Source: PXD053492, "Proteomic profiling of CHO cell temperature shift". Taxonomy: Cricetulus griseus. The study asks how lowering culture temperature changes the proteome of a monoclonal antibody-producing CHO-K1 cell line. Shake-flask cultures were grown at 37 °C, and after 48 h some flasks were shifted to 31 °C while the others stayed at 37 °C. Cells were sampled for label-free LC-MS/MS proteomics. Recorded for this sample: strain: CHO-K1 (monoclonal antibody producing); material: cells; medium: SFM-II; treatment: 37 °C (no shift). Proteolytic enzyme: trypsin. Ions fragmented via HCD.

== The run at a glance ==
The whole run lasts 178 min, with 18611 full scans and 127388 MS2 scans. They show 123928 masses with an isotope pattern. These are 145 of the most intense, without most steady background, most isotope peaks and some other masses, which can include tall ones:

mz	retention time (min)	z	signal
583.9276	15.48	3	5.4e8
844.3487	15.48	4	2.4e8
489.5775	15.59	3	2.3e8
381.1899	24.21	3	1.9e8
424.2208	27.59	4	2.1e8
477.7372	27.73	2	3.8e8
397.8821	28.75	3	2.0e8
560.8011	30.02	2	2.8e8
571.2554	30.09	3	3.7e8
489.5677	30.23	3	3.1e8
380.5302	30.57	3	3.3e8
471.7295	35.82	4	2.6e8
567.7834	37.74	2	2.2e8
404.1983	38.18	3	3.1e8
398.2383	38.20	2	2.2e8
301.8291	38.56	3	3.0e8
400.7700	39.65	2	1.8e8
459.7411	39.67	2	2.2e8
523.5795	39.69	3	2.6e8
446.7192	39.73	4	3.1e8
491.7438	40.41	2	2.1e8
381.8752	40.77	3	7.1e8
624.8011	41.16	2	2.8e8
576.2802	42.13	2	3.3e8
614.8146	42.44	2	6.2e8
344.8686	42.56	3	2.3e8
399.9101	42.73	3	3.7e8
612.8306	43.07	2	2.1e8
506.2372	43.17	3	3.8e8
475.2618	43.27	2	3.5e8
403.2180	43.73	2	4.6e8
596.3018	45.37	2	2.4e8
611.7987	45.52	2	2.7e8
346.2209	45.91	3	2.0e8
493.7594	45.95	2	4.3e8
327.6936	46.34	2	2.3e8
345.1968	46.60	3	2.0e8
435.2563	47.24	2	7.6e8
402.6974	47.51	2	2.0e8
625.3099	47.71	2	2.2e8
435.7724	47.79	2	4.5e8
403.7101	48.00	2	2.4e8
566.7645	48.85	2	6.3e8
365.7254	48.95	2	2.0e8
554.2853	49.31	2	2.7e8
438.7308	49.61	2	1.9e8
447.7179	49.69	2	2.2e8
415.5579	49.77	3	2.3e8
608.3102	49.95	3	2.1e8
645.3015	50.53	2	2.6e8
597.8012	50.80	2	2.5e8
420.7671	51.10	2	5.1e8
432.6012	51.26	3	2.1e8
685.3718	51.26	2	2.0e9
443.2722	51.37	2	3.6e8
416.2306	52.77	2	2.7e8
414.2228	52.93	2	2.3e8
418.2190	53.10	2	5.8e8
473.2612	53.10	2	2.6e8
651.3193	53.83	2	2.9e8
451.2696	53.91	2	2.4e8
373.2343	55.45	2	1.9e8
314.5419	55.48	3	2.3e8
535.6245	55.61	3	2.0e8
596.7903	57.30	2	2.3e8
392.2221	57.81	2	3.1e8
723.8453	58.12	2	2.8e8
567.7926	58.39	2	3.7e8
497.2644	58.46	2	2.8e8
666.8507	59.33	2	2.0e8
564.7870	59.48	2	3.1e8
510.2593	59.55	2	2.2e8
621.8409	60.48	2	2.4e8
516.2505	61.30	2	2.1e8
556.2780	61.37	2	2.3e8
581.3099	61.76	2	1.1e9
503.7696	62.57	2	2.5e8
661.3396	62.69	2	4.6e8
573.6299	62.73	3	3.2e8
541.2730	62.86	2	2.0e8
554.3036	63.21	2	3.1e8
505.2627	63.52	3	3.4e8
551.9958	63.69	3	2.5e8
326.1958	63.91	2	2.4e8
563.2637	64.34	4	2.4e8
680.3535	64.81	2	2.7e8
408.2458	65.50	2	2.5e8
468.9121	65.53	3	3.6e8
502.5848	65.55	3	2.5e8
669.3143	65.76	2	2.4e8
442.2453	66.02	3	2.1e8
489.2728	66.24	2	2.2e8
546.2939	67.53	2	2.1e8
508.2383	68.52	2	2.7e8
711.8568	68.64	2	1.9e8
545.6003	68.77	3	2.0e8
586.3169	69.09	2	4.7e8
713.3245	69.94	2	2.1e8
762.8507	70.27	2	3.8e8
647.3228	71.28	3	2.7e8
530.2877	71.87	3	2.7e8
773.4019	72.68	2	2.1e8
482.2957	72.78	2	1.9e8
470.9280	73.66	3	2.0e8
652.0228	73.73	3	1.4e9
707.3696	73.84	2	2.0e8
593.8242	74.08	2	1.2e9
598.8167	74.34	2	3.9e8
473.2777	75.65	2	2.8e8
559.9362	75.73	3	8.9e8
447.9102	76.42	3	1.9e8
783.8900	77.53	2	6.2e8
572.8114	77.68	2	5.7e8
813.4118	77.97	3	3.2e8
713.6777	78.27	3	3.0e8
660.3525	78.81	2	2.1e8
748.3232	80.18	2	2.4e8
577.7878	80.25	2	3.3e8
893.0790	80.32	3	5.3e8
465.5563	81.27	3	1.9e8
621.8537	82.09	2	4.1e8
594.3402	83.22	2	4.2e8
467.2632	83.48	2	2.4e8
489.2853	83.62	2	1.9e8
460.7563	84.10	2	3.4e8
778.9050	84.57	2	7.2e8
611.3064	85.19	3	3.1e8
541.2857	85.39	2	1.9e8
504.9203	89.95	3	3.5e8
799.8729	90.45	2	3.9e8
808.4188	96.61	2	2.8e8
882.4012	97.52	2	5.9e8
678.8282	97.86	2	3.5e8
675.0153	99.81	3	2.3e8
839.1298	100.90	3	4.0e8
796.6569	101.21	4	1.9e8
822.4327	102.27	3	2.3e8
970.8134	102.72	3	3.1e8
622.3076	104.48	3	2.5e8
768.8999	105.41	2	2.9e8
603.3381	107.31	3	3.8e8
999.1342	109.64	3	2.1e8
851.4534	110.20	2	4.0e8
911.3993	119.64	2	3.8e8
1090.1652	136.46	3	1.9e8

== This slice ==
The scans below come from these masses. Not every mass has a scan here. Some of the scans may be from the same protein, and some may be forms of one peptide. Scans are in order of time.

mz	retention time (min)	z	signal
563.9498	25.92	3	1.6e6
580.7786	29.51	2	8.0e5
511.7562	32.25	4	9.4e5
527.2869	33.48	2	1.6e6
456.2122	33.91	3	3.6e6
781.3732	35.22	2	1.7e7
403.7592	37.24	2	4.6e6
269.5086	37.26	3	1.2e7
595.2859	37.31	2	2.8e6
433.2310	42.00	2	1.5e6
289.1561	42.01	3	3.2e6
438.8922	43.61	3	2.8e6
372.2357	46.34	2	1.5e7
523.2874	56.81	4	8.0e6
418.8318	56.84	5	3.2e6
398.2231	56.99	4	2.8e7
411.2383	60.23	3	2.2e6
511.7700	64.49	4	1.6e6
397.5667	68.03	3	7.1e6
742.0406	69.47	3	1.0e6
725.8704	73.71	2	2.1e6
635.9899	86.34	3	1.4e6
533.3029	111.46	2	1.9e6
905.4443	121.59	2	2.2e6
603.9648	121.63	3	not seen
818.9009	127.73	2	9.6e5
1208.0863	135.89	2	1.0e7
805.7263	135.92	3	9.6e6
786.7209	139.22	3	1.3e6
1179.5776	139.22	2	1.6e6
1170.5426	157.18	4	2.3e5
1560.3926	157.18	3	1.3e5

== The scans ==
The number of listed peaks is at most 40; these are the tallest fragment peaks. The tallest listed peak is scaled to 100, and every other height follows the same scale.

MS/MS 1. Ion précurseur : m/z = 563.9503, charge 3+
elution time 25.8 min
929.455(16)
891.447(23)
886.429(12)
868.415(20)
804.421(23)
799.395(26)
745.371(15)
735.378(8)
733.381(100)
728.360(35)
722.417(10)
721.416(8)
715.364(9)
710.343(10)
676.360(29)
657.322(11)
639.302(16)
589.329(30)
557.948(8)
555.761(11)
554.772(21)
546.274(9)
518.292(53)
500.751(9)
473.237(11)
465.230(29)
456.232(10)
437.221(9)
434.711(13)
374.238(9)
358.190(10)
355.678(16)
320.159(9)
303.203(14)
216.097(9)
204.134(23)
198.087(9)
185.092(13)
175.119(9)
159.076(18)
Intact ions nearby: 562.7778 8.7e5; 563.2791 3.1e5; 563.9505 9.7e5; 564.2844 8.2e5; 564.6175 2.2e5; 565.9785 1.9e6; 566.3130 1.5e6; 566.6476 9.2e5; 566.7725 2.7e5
ID: KEGTGPSAASAGSAGSAVGK [secure]
Protein: Eukaryotic translation initiation factor 3 subunit H (Eif3h, A0A9J7GKU3)
Explained peaks:
- 159.076: internal-GT
- 185.092: internal-PS
- 198.087: internal-GTG-H2O
- 204.134: y2
- 216.097: internal-GTG
- 303.203: y3
- 320.159: b7-H2O 2+
- 355.678: b8-H2O 2+
- 358.190: y9-H2O 2+
- 374.238: y4
- 434.711: b10-H2O 2+
- 437.221: y11-H2O 2+
- 473.237: b5
- 518.292: y6
- 557.948: p-H2O 3+
- 589.329: y7
- 639.302: b7-H2O
- 657.322: b7
- 676.360: y8
- 710.343: b8-H2O
- 715.364: y9-H2O
- 728.360: b8
- 733.381: y9
- 799.395: b9
- 804.421: y10
- 868.415: b10-H2O
- 886.429: b10
- 891.447: y11

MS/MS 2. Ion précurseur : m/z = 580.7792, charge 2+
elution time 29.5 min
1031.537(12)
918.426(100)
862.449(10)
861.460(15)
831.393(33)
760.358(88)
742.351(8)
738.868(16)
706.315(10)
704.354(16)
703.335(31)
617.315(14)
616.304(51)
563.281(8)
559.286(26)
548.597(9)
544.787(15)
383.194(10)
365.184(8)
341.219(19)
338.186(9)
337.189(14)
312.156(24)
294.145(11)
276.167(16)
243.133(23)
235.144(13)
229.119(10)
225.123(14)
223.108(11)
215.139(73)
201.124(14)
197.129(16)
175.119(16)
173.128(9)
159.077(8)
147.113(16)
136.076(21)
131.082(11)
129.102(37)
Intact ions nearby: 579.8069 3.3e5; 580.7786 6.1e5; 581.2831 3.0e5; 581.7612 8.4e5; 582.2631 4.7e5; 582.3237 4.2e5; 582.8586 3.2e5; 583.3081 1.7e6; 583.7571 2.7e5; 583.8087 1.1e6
ID: ELSAGSGPGETR [secure]
Protein: Band 4.1-like protein 2 (Epb41l2, A0A061IIW3)
Explained peaks:
- 131.082: internal-SA-CO
- 159.077: internal-SA
- 173.128: internal-LS-CO
- 175.119: y1
- 201.124: internal-LS
- 215.139: a2
- 225.123: b2-H2O
- 243.133: b2
- 276.167: y2
- 312.156: b3-H2O
- 383.194: b4-H2O
- 559.286: y5
- 616.304: y6
- 703.335: y7
- 742.351: y8-H2O
- 760.358: y8
- 831.393: y9
- 918.426: y10

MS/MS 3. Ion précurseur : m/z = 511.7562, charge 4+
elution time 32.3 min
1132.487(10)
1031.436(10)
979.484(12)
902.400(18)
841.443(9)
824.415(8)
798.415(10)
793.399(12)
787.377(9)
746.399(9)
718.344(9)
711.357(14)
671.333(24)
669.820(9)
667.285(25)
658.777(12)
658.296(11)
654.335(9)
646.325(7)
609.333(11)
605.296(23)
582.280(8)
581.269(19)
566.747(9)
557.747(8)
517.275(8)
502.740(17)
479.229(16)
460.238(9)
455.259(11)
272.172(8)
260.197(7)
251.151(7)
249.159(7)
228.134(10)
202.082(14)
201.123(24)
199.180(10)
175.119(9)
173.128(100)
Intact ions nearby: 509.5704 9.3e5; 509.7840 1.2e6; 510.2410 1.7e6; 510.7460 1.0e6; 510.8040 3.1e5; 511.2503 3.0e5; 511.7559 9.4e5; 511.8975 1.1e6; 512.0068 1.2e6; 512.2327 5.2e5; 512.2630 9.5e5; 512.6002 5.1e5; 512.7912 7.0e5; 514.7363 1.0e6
ID: TKAPGPGPEGGSSLHPNPTDK [probable]
Protein: Breast cancer anti-estrogen resistance protein 1 (Bcar1, A0A9J7FPK5)
Explained peaks:
- 202.082: internal-GGS
- 228.134: b5 2+
- 455.259: b5
- 460.238: y4
- 479.229: y14 3+
- 605.296: y12 2+
- 609.333: b7
- 669.820: y13 2+
- 671.333: y6
- 718.344: y14 2+
Likely also present: SLSNTEDEC(cam)THLK (3+, m/z 511.90): b2 201.123, y2 260.197, y6 787.377, y7 902.400, y8 1031.436, y9 1132.487

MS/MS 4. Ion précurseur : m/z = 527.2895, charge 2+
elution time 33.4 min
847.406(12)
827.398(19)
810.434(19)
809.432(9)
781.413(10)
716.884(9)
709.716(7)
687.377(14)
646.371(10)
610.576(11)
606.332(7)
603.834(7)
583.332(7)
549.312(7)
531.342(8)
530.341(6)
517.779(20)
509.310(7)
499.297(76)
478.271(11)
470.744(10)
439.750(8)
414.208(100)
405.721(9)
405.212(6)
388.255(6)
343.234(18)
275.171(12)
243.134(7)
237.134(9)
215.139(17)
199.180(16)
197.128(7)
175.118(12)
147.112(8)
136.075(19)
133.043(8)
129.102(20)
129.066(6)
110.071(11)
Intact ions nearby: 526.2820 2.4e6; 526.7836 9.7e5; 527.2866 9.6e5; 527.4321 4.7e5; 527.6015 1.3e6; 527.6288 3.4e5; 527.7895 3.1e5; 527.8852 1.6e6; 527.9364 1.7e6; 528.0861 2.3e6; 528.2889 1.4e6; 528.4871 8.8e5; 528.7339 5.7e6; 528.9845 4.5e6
ID: IIEDHLASR [probable]
Protein: Histone PARylation factor 1 (A0A8C2QKW0)
Explained peaks:
- 110.071: Imm-H
- 175.118: y1
- 199.180: a2
- 470.744: y8 2+
- 583.332: y5
- 827.398: y7

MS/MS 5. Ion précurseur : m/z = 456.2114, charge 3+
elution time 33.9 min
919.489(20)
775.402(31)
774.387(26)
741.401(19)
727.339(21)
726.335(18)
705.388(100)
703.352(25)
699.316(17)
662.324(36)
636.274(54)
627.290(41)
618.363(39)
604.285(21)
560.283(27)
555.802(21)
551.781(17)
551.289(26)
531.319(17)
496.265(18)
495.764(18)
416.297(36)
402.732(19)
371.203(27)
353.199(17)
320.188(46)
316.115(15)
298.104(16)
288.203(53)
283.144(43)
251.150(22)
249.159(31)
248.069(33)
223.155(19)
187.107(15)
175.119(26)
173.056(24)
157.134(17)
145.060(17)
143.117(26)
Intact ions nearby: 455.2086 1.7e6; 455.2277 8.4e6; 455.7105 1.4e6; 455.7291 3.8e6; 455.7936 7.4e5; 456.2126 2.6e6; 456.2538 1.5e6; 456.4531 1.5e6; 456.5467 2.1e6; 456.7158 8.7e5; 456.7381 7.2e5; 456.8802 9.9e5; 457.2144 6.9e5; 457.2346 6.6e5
ID: SC(cam)EADVSSDLRK [secure]
Protein: Histone PARylation factor 1 (A0A8C2QKW0)
Explained peaks:
- 248.069: b2
- 298.104: internal-EAD-H2O
- 316.115: internal-EAD
- 353.199: y6 2+
- 402.732: y7 2+
- 416.297: y3
- 495.764: y9 2+
- 496.265: y9 2+ isotope
- 531.319: y4
- 560.283: y10 2+
- 618.363: y5
- 705.388: y6
- 919.489: y8

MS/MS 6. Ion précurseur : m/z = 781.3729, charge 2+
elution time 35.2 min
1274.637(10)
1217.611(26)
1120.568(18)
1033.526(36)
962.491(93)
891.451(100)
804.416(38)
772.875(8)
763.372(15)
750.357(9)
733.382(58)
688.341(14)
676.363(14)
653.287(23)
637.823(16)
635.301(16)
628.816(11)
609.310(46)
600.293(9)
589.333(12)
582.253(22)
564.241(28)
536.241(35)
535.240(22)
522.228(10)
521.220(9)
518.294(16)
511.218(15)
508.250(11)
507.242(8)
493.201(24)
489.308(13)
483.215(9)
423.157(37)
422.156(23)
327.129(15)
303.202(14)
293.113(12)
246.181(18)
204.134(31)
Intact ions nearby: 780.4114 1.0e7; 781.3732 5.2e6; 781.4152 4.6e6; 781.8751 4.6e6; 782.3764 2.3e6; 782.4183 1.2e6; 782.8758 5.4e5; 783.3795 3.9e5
Against scan 1, the neutral mass is about 128.10 Da lighter. Recurring here: that scan's y2, y3, y6, y7, y8, y9, y10 and y11.
ID: EGTGPSAASAGSAGSAVGK [secure]
Protein: Eukaryotic translation initiation factor 3 subunit H (Eif3h, A0A9J7GKU3)
Explained peaks:
- 204.134: y2
- 303.202: y3
- 327.129: b4-H2O
- 511.218: b6-H2O
- 518.294: y6
- 582.253: b7-H2O
- 589.333: y7
- 609.310: y15 2+
- 628.816: y16-H2O 2+
- 637.823: y16 2+
- 653.287: b8-H2O
- 676.363: y8
- 688.341: y17 2+
- 733.382: y9
- 772.875: p-NH3 2+
- 804.416: y10
- 891.451: y11
- 962.491: y12
- 1033.526: y13
- 1120.568: y14
- 1217.611: y15
- 1274.637: y16

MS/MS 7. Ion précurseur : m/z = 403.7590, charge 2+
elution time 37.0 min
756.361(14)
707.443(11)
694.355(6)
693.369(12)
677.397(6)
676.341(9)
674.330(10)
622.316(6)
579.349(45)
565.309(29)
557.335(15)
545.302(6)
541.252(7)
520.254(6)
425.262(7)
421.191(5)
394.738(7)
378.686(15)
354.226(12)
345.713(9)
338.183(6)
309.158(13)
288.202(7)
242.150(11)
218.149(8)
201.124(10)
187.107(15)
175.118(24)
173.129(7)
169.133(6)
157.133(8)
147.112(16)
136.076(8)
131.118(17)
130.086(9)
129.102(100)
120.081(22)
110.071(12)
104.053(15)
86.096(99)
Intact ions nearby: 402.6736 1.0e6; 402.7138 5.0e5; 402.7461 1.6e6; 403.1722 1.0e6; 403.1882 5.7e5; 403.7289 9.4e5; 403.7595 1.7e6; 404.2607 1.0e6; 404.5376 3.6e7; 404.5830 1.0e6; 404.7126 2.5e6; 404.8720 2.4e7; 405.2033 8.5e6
ID: VKFTLAK [probable]
Protein: Small ribosomal subunit protein uS4 (Rps9, A0A3L7H764)
Explained peaks:
- 86.096: Imm-L/I
- 120.081: Imm-F
- 129.102: y1-H2O
- 130.086: y1-NH3
- 147.112: y1
- 201.124: y2-NH3
- 218.149: y2
- 345.713: y6-NH3 2+
- 354.226: y6 2+
- 579.349: y5
- 707.443: y6

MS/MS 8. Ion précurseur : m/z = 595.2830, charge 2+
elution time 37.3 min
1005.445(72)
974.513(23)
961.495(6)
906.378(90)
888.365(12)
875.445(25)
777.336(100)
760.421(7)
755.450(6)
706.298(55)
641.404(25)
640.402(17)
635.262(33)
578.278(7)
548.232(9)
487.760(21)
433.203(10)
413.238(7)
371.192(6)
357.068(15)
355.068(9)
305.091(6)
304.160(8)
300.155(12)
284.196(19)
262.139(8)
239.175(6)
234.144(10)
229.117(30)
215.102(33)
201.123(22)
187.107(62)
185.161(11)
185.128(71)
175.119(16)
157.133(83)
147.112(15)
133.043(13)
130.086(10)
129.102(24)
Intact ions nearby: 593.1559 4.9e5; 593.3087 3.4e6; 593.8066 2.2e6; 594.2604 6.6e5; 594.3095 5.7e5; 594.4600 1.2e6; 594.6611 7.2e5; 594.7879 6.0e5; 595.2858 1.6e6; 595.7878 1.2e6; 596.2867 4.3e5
ID: AIVEAASDEER [probable]
Protein: Histone PARylation factor 1 (A0A8C2QKW0)
Explained peaks:
- 157.133: a2
- 175.119: y1
- 185.128: b2
- 201.123: internal-VE-CO
- 229.117: internal-VE
- 284.196: b3
- 300.155: internal-VEA
- 304.160: y2
- 371.192: internal-VEAA
- 413.238: b4
- 433.203: y3
- 548.232: y4
- 635.262: y5
- 706.298: y6
- 777.336: y7
- 888.365: y8-H2O
- 906.378: y8
- 1005.445: y9

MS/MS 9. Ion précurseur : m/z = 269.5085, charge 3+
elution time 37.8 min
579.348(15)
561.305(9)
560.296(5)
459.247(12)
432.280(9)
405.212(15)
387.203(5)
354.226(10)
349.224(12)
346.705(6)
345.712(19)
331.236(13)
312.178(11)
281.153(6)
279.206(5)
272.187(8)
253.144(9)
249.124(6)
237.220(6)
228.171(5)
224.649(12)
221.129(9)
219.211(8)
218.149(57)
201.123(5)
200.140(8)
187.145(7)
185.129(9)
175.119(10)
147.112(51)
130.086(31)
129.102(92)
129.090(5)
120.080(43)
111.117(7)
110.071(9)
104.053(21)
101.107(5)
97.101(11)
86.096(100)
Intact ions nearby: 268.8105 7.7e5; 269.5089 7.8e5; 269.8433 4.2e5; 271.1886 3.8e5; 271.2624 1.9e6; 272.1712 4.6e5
The same neutral mass as scan 7, in a different charge state. The peaks in common include that scan's y1, y2, y5 and y6 2+.
ID: VKFTLAK [secure]
Protein: Small ribosomal subunit protein uS4 (Rps9, A0A3L7H764)
Explained peaks:
- 86.096: Imm-L/I
- 101.107: Imm-K
- 120.080: Imm-F
- 129.102: y1-H2O
- 130.086: y1-NH3
- 147.112: y1
- 185.129: internal-LA
- 200.140: y2-H2O
- 201.123: y2-NH3
- 218.149: y2
- 221.129: internal-FT-CO
- 228.171: b2
- 249.124: internal-FT
- 331.236: y3
- 345.712: y6-NH3 2+
- 354.226: y6 2+
- 432.280: y4
- 579.348: y5

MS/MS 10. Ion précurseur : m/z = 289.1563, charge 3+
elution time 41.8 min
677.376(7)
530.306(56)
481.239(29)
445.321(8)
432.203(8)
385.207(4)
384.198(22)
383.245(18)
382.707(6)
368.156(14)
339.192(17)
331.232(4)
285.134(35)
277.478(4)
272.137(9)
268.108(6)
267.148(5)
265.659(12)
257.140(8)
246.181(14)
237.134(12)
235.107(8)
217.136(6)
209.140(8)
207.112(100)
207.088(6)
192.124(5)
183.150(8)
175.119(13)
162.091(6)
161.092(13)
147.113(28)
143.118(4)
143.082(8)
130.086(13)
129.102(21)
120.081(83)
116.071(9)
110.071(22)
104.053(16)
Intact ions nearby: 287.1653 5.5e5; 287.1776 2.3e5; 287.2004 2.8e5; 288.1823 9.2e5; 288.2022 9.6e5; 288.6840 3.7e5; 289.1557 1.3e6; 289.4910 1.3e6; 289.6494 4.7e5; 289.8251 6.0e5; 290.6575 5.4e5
ID: TSFFHVK [secure]
Protein: AP-2 complex subunit mu (Ap2m1, A0A8C2LUE8)
Explained peaks:
- 110.071: Imm-H
- 120.081: Imm-F
- 129.102: y1-H2O
- 130.086: y1-NH3
- 147.113: y1
- 161.092: a2
- 192.124: y3 2+
- 207.112: internal-SF-CO
- 209.140: internal-HV-CO
- 235.107: internal-SF
- 237.134: internal-HV
- 246.181: y2
- 257.140: internal-FH-CO
- 265.659: y4 2+
- 285.134: internal-FH
- 339.192: y5 2+
- 382.707: y6 2+
- 432.203: internal-FFH
- 530.306: y4
- 677.376: y5

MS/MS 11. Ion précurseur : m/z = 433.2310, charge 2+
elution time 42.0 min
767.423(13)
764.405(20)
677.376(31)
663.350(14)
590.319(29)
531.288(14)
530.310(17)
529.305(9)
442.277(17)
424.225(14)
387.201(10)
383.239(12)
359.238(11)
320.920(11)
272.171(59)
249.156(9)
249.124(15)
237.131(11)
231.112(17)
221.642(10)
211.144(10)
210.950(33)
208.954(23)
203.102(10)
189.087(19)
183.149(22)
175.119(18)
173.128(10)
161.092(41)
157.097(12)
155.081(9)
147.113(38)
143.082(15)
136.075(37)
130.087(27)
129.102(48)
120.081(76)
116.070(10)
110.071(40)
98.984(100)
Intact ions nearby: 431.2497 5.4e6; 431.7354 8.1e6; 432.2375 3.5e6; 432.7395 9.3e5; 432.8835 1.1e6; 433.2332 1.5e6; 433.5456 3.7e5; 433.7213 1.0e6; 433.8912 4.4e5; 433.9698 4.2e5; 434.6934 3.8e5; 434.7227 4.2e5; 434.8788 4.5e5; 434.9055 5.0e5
The same neutral mass as scan 10, in a different charge state and at about the same time. Shared peaks include that scan's y1, y4 and y5.
ID: TSFFHVK [secure]
Protein: AP-2 complex subunit mu (Ap2m1, A0A8C2LUE8)
Explained peaks:
- 110.071: Imm-H
- 120.081: Imm-F
- 129.102: y1-H2O
- 130.087: y1-NH3
- 147.113: y1
- 161.092: a2
- 189.087: b2
- 383.239: y3
- 424.225: p-H2O 2+
- 530.310: y4
- 677.376: y5
- 764.405: y6

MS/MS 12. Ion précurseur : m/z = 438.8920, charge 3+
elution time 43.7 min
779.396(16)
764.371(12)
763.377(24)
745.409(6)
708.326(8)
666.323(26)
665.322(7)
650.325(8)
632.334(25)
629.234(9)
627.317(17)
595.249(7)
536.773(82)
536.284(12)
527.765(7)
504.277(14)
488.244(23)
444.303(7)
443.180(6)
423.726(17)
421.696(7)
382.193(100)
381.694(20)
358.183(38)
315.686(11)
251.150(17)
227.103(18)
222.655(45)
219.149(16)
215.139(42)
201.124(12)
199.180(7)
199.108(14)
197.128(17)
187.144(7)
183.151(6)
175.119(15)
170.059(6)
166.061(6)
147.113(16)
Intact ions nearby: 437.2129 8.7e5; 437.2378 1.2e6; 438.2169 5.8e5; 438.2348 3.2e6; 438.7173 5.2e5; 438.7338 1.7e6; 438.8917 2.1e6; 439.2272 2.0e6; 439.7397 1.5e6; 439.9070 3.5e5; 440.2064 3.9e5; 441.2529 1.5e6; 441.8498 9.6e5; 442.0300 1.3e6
ID: ELPETDADLRR [secure]
Protein: Histone PARylation factor 1 (A0A8C2QKW0)
Explained peaks:
- 175.119: y1
- 215.139: a2
- 222.655: y3 2+
- 315.686: y5 2+
- 358.183: y9 3+
- 423.726: y7 2+
- 443.180: internal-PETD
- 444.303: y3
- 488.244: y8 2+
- 527.765: y9-H2O 2+
- 536.773: y9 2+

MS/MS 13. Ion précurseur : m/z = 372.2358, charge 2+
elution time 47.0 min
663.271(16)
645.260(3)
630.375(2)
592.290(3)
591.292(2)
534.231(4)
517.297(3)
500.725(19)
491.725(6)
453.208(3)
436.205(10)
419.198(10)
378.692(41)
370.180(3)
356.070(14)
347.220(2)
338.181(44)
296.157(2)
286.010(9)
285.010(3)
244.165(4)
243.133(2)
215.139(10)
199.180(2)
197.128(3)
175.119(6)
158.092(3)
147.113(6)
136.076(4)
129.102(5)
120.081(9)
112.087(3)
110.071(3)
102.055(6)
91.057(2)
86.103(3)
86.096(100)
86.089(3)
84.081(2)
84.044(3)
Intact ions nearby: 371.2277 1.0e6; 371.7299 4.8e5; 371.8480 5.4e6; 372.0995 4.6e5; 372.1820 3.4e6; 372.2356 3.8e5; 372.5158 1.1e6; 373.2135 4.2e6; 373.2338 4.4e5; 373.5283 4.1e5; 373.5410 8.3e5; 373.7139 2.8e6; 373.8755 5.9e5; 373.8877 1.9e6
ID: unidentified

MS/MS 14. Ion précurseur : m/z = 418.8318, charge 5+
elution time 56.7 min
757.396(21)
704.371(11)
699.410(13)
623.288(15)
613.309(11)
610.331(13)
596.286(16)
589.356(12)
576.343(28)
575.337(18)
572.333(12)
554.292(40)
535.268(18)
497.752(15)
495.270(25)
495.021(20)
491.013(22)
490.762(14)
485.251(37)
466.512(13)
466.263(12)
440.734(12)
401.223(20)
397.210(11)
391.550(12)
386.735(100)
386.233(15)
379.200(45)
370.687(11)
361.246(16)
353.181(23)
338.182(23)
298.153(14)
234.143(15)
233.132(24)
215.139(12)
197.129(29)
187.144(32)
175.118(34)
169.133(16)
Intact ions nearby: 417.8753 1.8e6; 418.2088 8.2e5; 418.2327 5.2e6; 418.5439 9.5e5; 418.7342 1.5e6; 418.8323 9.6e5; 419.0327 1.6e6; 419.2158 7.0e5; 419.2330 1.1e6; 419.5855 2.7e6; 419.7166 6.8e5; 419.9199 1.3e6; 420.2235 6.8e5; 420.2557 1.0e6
ID: LDSGKELHINIIPNKQDR [outside chance] or LDSGKELHINLIPNKQDR [outside chance]
I/L variants: identical fragment masses.
Protein: Heat shock protein HSP 90-alpha (HSP90AA1, P46633), if the peptide is right
Explained peaks, taking the likeliest candidate:
- 175.118: y1
- 370.687: y6-NH3 2+
- 379.200: y6 2+
- 440.734: b8 2+
- 554.292: b10 2+
- 757.396: y6

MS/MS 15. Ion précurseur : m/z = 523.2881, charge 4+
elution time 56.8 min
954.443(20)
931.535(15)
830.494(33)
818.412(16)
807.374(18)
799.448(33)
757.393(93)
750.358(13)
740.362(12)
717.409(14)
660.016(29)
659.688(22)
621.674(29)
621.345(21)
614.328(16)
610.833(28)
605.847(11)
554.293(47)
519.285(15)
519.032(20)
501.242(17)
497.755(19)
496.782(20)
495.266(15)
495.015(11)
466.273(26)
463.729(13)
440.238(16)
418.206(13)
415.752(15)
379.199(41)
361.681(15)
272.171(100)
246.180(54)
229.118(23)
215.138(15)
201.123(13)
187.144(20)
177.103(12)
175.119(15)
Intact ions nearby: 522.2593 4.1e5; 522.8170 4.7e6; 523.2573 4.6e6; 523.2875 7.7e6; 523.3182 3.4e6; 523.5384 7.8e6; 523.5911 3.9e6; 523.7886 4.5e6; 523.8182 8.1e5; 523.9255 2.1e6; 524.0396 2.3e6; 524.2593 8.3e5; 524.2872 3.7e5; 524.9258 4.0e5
ID: LDSGKELHINIIPNKQDR [uncertain] or LDSGKELHINLIPNKQDR [uncertain]
I/L variants: identical fragment masses.
Protein: Heat shock protein HSP 90-alpha (HSP90AA1, P46633)
Explained peaks, taking the likeliest candidate:
- 175.119: y1
- 201.123: a2
- 229.118: b2
- 379.199: y6 2+
- 418.206: y3
- 495.015: y17 4+
- 495.266: y17 4+ isotope
- 519.032: p-NH3 4+
- 519.285: p-NH3 4+ isotope
- 554.293: b10 2+
- 605.847: y10 2+
- 610.833: b11 2+
- 621.345: y16 3+
- 621.674: y16 3+ isotope
- 659.688: y17 3+
- 660.016: y17 3+ isotope
- 740.362: y6-NH3
- 757.393: y6

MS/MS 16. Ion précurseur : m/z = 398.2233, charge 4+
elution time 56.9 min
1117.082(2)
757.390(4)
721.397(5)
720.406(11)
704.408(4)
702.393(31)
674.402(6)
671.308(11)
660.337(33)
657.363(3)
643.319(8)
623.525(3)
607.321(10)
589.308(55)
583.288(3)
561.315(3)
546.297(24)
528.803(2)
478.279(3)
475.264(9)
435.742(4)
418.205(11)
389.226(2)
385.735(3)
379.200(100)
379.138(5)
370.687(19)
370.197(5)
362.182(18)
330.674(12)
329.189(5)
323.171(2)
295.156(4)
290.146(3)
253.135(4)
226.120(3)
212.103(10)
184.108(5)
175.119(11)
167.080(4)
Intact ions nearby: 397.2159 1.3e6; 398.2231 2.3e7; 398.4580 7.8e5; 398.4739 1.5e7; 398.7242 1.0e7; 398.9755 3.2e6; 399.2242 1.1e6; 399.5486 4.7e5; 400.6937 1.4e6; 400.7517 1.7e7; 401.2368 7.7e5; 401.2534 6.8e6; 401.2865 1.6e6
ID: ELHINIIPNKQDR [uncertain] or ELHINLIPNKQDR [uncertain]
I/L variants: identical fragment masses.
Protein: Heat shock protein HSP 90-alpha (HSP90AA1, P46633)
Explained peaks, taking the likeliest candidate:
- 175.119: y1
- 184.108: internal-PN-CO
- 212.103: internal-PN
- 253.135: y6 3+
- 290.146: y2
- 295.156: b5-H2O 2+
- 330.674: y5 2+
- 362.182: b3-H2O
- 370.197: y6-H2O 2+
- 370.687: y6-NH3 2+
- 379.200: y6 2+
- 418.205: y3
- 435.742: y7 2+
- 475.264: b4-H2O
- 478.279: internal-LHIN
- 546.297: y4
- 589.308: b5-H2O
- 607.321: b5
- 643.319: y5-NH3
- 660.337: y5
- 702.393: b6-H2O
- 720.406: b6
- 757.390: y6

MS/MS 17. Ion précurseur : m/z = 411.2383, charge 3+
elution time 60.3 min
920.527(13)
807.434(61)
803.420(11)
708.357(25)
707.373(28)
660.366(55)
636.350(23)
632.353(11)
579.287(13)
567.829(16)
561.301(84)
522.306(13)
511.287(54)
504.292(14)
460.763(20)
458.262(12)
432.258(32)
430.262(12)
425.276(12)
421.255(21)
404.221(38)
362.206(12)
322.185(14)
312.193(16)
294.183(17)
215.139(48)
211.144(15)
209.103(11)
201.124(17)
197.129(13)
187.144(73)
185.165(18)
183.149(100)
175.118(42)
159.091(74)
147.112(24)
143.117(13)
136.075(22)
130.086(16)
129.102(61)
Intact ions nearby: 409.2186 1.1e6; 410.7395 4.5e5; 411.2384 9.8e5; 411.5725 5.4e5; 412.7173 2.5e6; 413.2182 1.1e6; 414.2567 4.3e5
ID: PITLFVEKER [secure]
Protein: Heat shock protein HSP 90-alpha (HSP90AA1, P46633)
Explained peaks:
- 175.118: y1
- 183.149: a2
- 187.144: internal-IT-CO
- 197.129: internal-IT-H2O
- 211.144: b2
- 215.139: internal-IT
- 294.183: b3-H2O
- 312.193: b3
- 362.206: internal-TLF
- 404.221: y6 2+
- 425.276: b4
- 432.258: y3
- 460.763: y7 2+
- 511.287: y8 2+
- 561.301: y4
- 567.829: y9 2+
- 660.366: y5
- 807.434: y6
- 920.527: y7

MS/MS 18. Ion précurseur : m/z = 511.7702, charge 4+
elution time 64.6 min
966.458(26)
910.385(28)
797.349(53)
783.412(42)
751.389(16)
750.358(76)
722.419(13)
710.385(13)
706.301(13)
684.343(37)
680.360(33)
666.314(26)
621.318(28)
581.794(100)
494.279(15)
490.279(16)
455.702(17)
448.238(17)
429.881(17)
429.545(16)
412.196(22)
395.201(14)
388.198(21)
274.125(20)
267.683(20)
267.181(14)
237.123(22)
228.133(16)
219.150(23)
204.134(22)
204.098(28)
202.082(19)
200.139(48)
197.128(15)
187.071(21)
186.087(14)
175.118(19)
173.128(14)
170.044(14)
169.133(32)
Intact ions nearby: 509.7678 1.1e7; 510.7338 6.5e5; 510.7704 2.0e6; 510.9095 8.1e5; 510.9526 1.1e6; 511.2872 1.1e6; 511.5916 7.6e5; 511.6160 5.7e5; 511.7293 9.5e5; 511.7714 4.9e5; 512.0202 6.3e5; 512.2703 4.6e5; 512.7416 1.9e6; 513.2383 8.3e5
ID: TFHGAGLVVPVDKNDVGYR [probable]
Protein: Histone PARylation factor 1 (A0A8C2QKW0)
Explained peaks:
- 175.118: y1
- 186.087: internal-GAG
- 388.198: y10 3+
- 395.201: y3
- 581.794: y10 2+
- 684.343: b7
- 783.412: b8
- 966.458: y8

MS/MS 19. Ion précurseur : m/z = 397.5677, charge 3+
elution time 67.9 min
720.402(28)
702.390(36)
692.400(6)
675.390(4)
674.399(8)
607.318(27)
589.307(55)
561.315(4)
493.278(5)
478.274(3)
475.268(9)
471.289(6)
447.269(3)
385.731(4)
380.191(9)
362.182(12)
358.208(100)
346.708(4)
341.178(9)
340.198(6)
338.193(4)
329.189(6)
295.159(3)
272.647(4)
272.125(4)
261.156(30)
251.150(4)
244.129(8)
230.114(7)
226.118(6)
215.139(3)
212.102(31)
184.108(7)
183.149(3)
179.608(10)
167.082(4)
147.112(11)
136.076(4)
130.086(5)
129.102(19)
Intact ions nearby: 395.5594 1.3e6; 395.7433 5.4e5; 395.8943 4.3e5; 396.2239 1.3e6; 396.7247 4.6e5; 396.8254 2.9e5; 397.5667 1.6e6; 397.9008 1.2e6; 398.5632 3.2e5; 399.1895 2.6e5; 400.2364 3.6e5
ID: ELHINIIPNK [uncertain] or ELHINLIPNK [uncertain]
I/L variants: identical fragment masses.
Protein: Heat shock protein HSP 90-alpha (HSP90AA1, P46633)
Explained peaks, taking the likeliest candidate:
- 129.102: y1-H2O
- 130.086: y1-NH3
- 147.112: y1
- 179.608: y3 2+
- 184.108: internal-PN-CO
- 212.102: internal-PN
- 215.139: a2
- 244.129: y2-NH3
- 251.150: internal-LH
- 261.156: y2
- 295.159: b5-H2O 2+
- 340.198: y3-H2O
- 341.178: y3-NH3
- 358.208: y3
- 362.182: b3-H2O
- 380.191: b3
- 471.289: y4
- 475.268: b4-H2O
- 478.274: internal-LHIN
- 493.278: b4
- 589.307: b5-H2O
- 607.318: b5
- 702.390: b6-H2O
- 720.402: b6

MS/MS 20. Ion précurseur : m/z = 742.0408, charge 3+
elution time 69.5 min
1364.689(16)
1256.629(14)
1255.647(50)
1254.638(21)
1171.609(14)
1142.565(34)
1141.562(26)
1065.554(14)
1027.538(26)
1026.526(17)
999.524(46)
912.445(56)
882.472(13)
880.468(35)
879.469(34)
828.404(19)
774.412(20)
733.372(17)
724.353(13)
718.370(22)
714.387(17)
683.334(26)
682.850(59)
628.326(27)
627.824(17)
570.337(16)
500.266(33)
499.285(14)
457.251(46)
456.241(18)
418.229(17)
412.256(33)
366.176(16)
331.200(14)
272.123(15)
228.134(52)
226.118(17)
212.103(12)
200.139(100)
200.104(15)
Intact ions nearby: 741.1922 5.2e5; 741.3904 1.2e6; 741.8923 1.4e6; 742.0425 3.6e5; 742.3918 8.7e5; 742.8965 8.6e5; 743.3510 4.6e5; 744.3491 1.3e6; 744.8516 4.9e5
ID: AQQGLYQAPGPNPQFQSPPAK [probable]
Protein: Breast cancer anti-estrogen resistance protein 1 (Bcar1, A0A9J7FPK5)
Explained peaks:
- 200.104: b2
- 200.139: y2-H2O
- 226.118: internal-APG
- 366.176: internal-PGPN
- 412.256: y4
- 499.285: y5
- 500.266: y9 2+
- 682.850: y13 2+
- 718.370: y14 2+
- 774.412: y7
- 999.524: y9
- 1364.689: y13
Likely also present: NILDFPQHVSPSK (2+, m/z 741.39): b2 228.134, y4 418.229, b4 456.241, y8 879.469, y10 1141.562, y11 1254.638

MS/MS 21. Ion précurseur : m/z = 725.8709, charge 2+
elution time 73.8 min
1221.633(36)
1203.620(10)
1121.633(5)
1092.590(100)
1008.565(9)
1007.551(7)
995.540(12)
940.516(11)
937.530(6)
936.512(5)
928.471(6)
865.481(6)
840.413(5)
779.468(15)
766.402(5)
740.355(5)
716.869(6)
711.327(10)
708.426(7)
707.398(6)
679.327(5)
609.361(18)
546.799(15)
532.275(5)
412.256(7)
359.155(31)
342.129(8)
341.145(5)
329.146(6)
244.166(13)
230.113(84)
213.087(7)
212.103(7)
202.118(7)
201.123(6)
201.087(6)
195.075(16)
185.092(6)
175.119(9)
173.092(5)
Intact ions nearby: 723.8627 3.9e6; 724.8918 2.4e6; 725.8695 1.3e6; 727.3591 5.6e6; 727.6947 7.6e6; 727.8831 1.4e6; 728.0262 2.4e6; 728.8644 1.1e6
ID: TQEPSEAVTFTLK [secure]
Protein: Endothelial protein C receptor (Procr, G3HAQ0)
Explained peaks:
- 173.092: internal-EA-CO
- 185.092: internal-PS
- 201.087: internal-EA
- 201.123: internal-VT
- 202.118: a2
- 212.103: b2-H2O
- 213.087: b2-NH3
- 230.113: b2
- 341.145: b3-H2O
- 342.129: b3-NH3
- 359.155: b3
- 546.799: y10 2+
- 609.361: y5
- 708.426: y6
- 716.869: p-H2O 2+
- 779.468: y7
- 995.540: y9
- 1092.590: y10
- 1203.620: y11-H2O
- 1221.633: y11

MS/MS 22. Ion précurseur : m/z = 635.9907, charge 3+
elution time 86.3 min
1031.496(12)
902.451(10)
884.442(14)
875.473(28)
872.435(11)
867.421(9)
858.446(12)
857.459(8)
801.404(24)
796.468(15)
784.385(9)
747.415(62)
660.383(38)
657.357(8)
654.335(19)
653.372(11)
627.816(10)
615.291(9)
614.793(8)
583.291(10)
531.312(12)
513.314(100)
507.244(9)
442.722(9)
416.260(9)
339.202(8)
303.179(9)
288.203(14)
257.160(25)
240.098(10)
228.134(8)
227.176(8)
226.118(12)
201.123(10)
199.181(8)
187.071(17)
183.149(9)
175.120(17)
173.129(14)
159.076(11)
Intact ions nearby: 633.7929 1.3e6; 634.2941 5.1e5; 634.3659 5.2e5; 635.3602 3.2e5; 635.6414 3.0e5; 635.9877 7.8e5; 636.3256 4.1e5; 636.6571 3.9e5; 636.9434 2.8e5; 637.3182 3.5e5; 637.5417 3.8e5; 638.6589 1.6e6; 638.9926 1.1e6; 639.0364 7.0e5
ID: QLHGFAFTEQSFPIQR [secure]
Protein: Centrosomal protein of 55 kDa (A0A8C2M3T8)
Explained peaks:
- 175.120: y1
- 257.160: y4 2+
- 303.179: y2
- 339.202: internal-PIQ
- 416.260: y3
- 442.722: b8-H2O 2+
- 507.244: b9-H2O 2+
- 513.314: y4
- 614.793: b11-H2O 2+
- 615.291: b11-H2O 2+ isotope
- 654.335: b6
- 660.383: y5
- 747.415: y6
- 801.404: b7
- 857.459: y7-H2O
- 858.446: y7-NH3
- 875.473: y7
- 884.442: b8-H2O
- 902.451: b8
- 1031.496: b9

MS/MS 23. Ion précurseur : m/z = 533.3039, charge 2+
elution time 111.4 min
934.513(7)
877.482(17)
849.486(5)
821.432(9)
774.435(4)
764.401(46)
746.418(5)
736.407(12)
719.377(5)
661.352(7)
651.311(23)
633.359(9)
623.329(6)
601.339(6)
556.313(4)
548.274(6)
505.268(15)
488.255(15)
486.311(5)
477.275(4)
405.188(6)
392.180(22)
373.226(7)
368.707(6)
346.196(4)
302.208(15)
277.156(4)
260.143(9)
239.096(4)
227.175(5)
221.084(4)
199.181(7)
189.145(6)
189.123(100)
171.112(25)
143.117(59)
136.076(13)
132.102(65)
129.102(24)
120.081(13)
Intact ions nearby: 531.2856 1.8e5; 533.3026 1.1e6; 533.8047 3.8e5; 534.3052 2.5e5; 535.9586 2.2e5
ID: MKLDYILGL [secure]
Protein: Small ribosomal subunit protein uS4 (Rps9, A0A3L7H764)
Explained peaks:
- 132.102: y1
- 136.076: Imm-Y
- 171.112: y2-H2O
- 189.123: y2
- 199.181: internal-IL-CO
- 227.175: internal-IL
- 260.143: b2
- 277.156: internal-YI
- 302.208: y3
- 373.226: b3
- 392.180: internal-LDY
- 488.255: b4
- 505.268: internal-LDYI
- 651.311: b5
- 736.407: a6
- 764.401: b6
- 849.486: a7
- 877.482: b7
- 934.513: b8

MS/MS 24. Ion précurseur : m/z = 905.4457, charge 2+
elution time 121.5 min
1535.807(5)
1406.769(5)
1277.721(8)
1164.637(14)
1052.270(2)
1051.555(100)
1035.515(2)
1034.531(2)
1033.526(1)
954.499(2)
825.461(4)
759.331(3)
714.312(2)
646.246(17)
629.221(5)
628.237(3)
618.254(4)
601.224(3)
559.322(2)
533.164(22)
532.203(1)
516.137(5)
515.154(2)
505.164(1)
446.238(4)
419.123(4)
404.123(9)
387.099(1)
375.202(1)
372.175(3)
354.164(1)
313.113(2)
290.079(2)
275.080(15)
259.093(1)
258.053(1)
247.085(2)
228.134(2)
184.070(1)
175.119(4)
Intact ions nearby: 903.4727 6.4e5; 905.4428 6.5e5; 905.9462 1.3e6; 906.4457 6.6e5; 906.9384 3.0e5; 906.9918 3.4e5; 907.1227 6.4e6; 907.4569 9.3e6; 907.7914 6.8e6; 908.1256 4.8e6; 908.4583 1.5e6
ID: NC(cam)EELIPEYLNFIR [secure]
Protein: a variant or close relative of Heat shock protein HSP 90-alpha (HSP90AA1, P46633)
Explained peaks:
- 175.119: y1
- 228.134: internal-LN
- 247.085: a2
- 258.053: b2-NH3
- 259.093: internal-EE
- 275.080: b2
- 290.079: internal-C(cam)E
- 354.164: internal-EEL-H2O
- 372.175: internal-EEL
- 375.202: internal-LNF
- 387.099: b3-NH3
- 404.123: b3
- 419.123: internal-C(cam)EE
- 515.154: b4-H2O
- 516.137: b4-NH3
- 532.203: internal-C(cam)EEL
- 533.164: b4
- 618.254: a5
- 628.237: b5-H2O
- 629.221: b5-NH3
- 646.246: b5
- 759.331: b6
- 825.461: y6
- 954.499: y7
- 1034.531: y8-NH3
- 1051.555: y8
- 1164.637: y9
- 1277.721: y10
- 1406.769: y11
- 1535.807: y12

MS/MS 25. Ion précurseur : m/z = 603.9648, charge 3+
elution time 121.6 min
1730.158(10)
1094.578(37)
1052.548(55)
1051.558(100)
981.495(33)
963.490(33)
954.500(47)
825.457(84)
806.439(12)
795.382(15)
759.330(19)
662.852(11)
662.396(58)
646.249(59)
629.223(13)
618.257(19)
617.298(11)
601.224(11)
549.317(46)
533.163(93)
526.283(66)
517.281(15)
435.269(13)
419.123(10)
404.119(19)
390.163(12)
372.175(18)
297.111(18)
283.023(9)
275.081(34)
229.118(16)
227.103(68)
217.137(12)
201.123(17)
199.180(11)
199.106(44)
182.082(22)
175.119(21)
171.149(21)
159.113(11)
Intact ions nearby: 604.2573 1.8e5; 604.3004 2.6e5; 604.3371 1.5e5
The same neutral mass as scan 24, in a different charge state and at about the same time. Shared peaks include scan 24's b3, b4, b5, b6, y1, y6, y7 and y8.
ID: NC(cam)EELIPEYLNFIR [secure]
Protein: a variant or close relative of Heat shock protein HSP 90-alpha (HSP90AA1, P46633)
Explained peaks:
- 175.119: y1
- 199.106: internal-PE-CO
- 227.103: internal-PE
- 275.081: b2
- 372.175: internal-EEL
- 390.163: internal-PEY
- 404.119: b3
- 419.123: internal-C(cam)EE
- 435.269: y3
- 517.281: y8-H2O 2+
- 526.283: y8 2+
- 533.163: b4
- 549.317: y4
- 618.257: a5
- 629.223: b5-NH3
- 646.249: b5
- 662.396: y5
- 759.330: b6
- 825.457: y6
- 954.500: y7
- 1051.558: y8

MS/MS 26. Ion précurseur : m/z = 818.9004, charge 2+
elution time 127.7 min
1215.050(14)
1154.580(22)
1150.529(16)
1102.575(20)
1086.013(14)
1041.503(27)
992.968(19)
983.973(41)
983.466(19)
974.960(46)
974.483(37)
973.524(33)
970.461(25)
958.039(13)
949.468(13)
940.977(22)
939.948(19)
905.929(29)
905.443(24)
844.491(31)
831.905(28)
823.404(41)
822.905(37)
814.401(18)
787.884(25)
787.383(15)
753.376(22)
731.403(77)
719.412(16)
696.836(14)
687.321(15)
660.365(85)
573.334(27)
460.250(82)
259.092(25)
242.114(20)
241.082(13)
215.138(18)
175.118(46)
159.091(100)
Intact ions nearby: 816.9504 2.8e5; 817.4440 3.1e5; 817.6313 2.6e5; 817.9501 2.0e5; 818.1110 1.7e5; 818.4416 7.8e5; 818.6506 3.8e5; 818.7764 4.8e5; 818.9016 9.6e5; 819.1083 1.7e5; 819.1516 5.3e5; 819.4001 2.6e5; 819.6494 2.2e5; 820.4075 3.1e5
ID: TAFYLADFFVSEAR [probable]
Protein: folate gamma-glutamyl hydrolase (Ggh, A0A061ILT6)
Explained peaks:
- 175.118: y1
- 970.461: y8
- 1041.503: y9
- 1154.580: y10
Likely also present: ETSSALTHAGAHLDLSAFSSWEELASLGLDR (4+, m/z 818.65): y4 460.250, y5 573.334, y6 660.365, y7 731.403, y8 844.491, y10 1102.575

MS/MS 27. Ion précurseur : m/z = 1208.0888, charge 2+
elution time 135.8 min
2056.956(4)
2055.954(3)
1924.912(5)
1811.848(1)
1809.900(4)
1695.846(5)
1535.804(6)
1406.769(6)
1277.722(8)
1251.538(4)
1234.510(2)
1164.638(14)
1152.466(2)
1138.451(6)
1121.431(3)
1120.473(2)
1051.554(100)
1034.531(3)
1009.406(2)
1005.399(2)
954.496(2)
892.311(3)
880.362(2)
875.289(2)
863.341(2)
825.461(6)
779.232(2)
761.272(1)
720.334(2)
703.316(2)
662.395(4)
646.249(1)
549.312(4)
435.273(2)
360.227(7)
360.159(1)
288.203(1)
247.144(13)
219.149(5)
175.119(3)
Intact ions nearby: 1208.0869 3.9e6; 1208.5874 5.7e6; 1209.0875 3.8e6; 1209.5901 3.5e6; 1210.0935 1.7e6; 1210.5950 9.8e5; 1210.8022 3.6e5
Relative to scan 24, the neutral mass is about 605.29 Da heavier. The peaks in common include scan 24's y1, y6, y7, y8, y9, y10, y11 and y12. Shifted by that mass: scan 24's b2 to 880.362 (b7 here), b3 to 1009.406 (b8 here), b4 to 1138.451 (b9 here), b5 to 1251.538 (b10 here).
ID: VFIMDNC(cam)EELIPEYLNFIR [secure]
Protein: a variant or close relative of Heat shock protein HSP 90-alpha (HSP90AA1, P46633)
Explained peaks:
- 175.119: y1
- 219.149: a2
- 247.144: b2
- 288.203: y2
- 360.159: internal-IMD
- 360.227: b3
- 435.273: y3
- 549.312: y4
- 662.395: y5
- 703.316: b6-NH3
- 720.334: b6
- 825.461: y6
- 863.341: b7-NH3
- 880.362: b7
- 954.496: y7
- 1009.406: b8
- 1034.531: y8-NH3
- 1051.554: y8
- 1121.431: b9-NH3
- 1138.451: b9
- 1164.638: y9
- 1234.510: b10-NH3
- 1251.538: b10
- 1277.722: y10
- 1406.769: y11
- 1535.804: y12
- 1695.846: y13
- 1809.900: y14
- 1924.912: y15
- 2055.954: y16
- 2056.956: y16 isotope

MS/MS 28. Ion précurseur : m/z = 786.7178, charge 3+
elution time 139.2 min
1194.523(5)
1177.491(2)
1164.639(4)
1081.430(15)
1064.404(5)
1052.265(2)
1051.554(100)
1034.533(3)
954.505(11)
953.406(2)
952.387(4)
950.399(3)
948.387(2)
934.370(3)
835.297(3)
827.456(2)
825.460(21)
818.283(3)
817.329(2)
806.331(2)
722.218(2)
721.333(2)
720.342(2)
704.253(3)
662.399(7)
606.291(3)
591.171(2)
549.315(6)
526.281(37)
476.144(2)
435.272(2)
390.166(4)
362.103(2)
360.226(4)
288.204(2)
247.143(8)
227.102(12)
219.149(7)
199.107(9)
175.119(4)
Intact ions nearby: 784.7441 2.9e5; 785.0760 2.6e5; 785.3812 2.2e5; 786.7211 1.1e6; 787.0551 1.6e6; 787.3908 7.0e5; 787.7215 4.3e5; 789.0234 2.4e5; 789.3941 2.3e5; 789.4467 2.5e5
Against scan 27, the neutral mass is about 57.03 Da lighter. Recurring here: that scan's y2, y3, y4, y5, y6, y7, y8 and y9. Shifted by that mass: scan 27's b8 to 952.387, b9 to 1081.430, b10 to 1194.523.
ID: VFIMDNCEELIPEYLNFIR [secure]
Protein: a variant or close relative of Heat shock protein HSP 90-alpha (HSP90AA1, P46633)
Explained peaks:
- 175.119: y1
- 199.107: internal-PE-CO
- 219.149: a2
- 227.102: internal-PE
- 247.143: b2
- 288.204: y2
- 360.226: b3
- 362.103: internal-CEE
- 390.166: internal-PEY
- 435.272: y3
- 476.144: internal-NCEE
- 526.281: y8 2+
- 549.315: y4
- 606.291: b5
- 662.399: y5
- 720.342: b6
- 806.331: b7-NH3
- 825.460: y6
- 934.370: b8-H2O
- 952.387: b8
- 954.505: y7
- 1034.533: y8-NH3
- 1051.554: y8
- 1064.404: b9-NH3
- 1081.430: b9
- 1164.639: y9
- 1177.491: b10-NH3
- 1194.523: b10

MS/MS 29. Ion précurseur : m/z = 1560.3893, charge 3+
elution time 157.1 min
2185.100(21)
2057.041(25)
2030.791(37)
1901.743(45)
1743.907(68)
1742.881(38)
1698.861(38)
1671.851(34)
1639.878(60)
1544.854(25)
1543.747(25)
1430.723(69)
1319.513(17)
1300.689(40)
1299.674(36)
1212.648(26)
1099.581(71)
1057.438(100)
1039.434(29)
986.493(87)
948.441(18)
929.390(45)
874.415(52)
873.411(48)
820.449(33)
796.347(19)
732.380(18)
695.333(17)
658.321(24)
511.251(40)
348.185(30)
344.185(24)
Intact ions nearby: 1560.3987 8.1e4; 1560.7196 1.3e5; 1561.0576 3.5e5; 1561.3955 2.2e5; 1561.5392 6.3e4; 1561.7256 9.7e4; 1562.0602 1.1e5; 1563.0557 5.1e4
ID: PEETQTQDQPMEEEEVETFAFQAEIAQLMSLIINTFYSNK [probable]
Protein: Heat shock protein HSP 90-alpha (HSP90AA1, P46633)
Explained peaks:
- 348.185: y3
- 511.251: y4
- 658.321: y5
- 796.347: b7-H2O
- 873.411: y7
- 874.415: y7 isotope
- 929.390: b8
- 986.493: y8
- 1039.434: b9-H2O
- 1057.438: b9
- 1099.581: y9
- 1212.648: y10
- 1299.674: y11
- 1430.723: y12
- 1671.851: y14
- 1742.881: y15

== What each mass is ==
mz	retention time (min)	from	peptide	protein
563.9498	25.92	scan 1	KEGTGPSAASAGSAGSAVGK	Eif3h
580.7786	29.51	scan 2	ELSAGSGPGETR	Epb41l2
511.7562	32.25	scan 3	TKAPGPGPEGGSSLHPNPTDK	Bcar1
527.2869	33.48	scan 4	IIEDHLASR	Histone PARylation factor 1 (A0A8C2QKW0)
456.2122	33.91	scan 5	SC(cam)EADVSSDLRK	Histone PARylation factor 1 (A0A8C2QKW0)
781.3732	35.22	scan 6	EGTGPSAASAGSAGSAVGK	Eif3h
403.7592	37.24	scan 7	VKFTLAK	Rps9
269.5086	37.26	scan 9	VKFTLAK	Rps9
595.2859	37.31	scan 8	AIVEAASDEER	Histone PARylation factor 1 (A0A8C2QKW0)
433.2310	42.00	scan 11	TSFFHVK	Ap2m1
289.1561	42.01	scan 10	TSFFHVK	Ap2m1
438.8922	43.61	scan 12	ELPETDADLRR	Histone PARylation factor 1 (A0A8C2QKW0)
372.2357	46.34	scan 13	unknown	-
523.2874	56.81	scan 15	LDSGKELHINIIPNKQDR (I or L uncertain)	HSP90AA1
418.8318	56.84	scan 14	LDSGKELHINIIPNKQDR (only a guess)	HSP90AA1, if the peptide is right
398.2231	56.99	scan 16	ELHINIIPNKQDR (I or L uncertain)	HSP90AA1
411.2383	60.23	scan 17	PITLFVEKER	HSP90AA1
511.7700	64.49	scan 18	TFHGAGLVVPVDKNDVGYR	Histone PARylation factor 1 (A0A8C2QKW0)
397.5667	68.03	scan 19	ELHINIIPNK (I or L uncertain)	HSP90AA1
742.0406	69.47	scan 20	AQQGLYQAPGPNPQFQSPPAK	Bcar1
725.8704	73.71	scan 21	TQEPSEAVTFTLK	Procr
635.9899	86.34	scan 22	QLHGFAFTEQSFPIQR	Centrosomal protein of 55 kDa (A0A8C2M3T8)
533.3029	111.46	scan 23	MKLDYILGL	Rps9
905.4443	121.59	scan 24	NC(cam)EELIPEYLNFIR	a variant or close relative of HSP90AA1
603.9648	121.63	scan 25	NC(cam)EELIPEYLNFIR	a variant or close relative of HSP90AA1
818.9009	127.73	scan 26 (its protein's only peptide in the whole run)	TAFYLADFFVSEAR	Ggh (rests on one peptide)
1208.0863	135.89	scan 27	VFIMDNC(cam)EELIPEYLNFIR	a variant or close relative of HSP90AA1
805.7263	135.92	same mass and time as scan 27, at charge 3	VFIMDNC(cam)EELIPEYLNFIR	a variant or close relative of HSP90AA1
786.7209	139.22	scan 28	VFIMDNCEELIPEYLNFIR	a variant or close relative of HSP90AA1
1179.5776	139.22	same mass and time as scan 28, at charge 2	VFIMDNCEELIPEYLNFIR	a variant or close relative of HSP90AA1
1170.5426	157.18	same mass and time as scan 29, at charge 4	PEETQTQDQPMEEEEVETFAFQAEIAQLMSLIINTFYSNK	HSP90AA1
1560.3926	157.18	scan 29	PEETQTQDQPMEEEEVETFAFQAEIAQLMSLIINTFYSNK	HSP90AA1

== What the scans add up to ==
- Scans 1 and 6: 2 peptides of Eukaryotic translation initiation factor 3 subunit H (Eif3h, A0A9J7GKU3). These scans cover residues 5-24 of its 352 residues.
- Scans 3 and 20: 2 peptides of Breast cancer anti-estrogen resistance protein 1 (Bcar1, A0A9J7FPK5). These scans cover residues 173-193 and 658-678 of its 920 residues.
- Scans 4, 5, 8, 12 and 18: 5 peptides of Histone PARylation factor 1 (A0A8C2QKW0). These scans cover residues 28-39, 221-250, 254-264 and 328-336 of its 346 residues.
- Scans 7, 9 and 23: 2 peptides of Small ribosomal subunit protein uS4 (Rps9, A0A3L7H764). These scans cover residues 46-52 and 92-100 of its 194 residues.
- Scans 15, 16, 17, 19, 24, 25, 27, 28 and 29: 7 peptides of Heat shock protein HSP 90-alpha (HSP90AA1, P46633) or of its close relatives. Scan 14 may belong here too.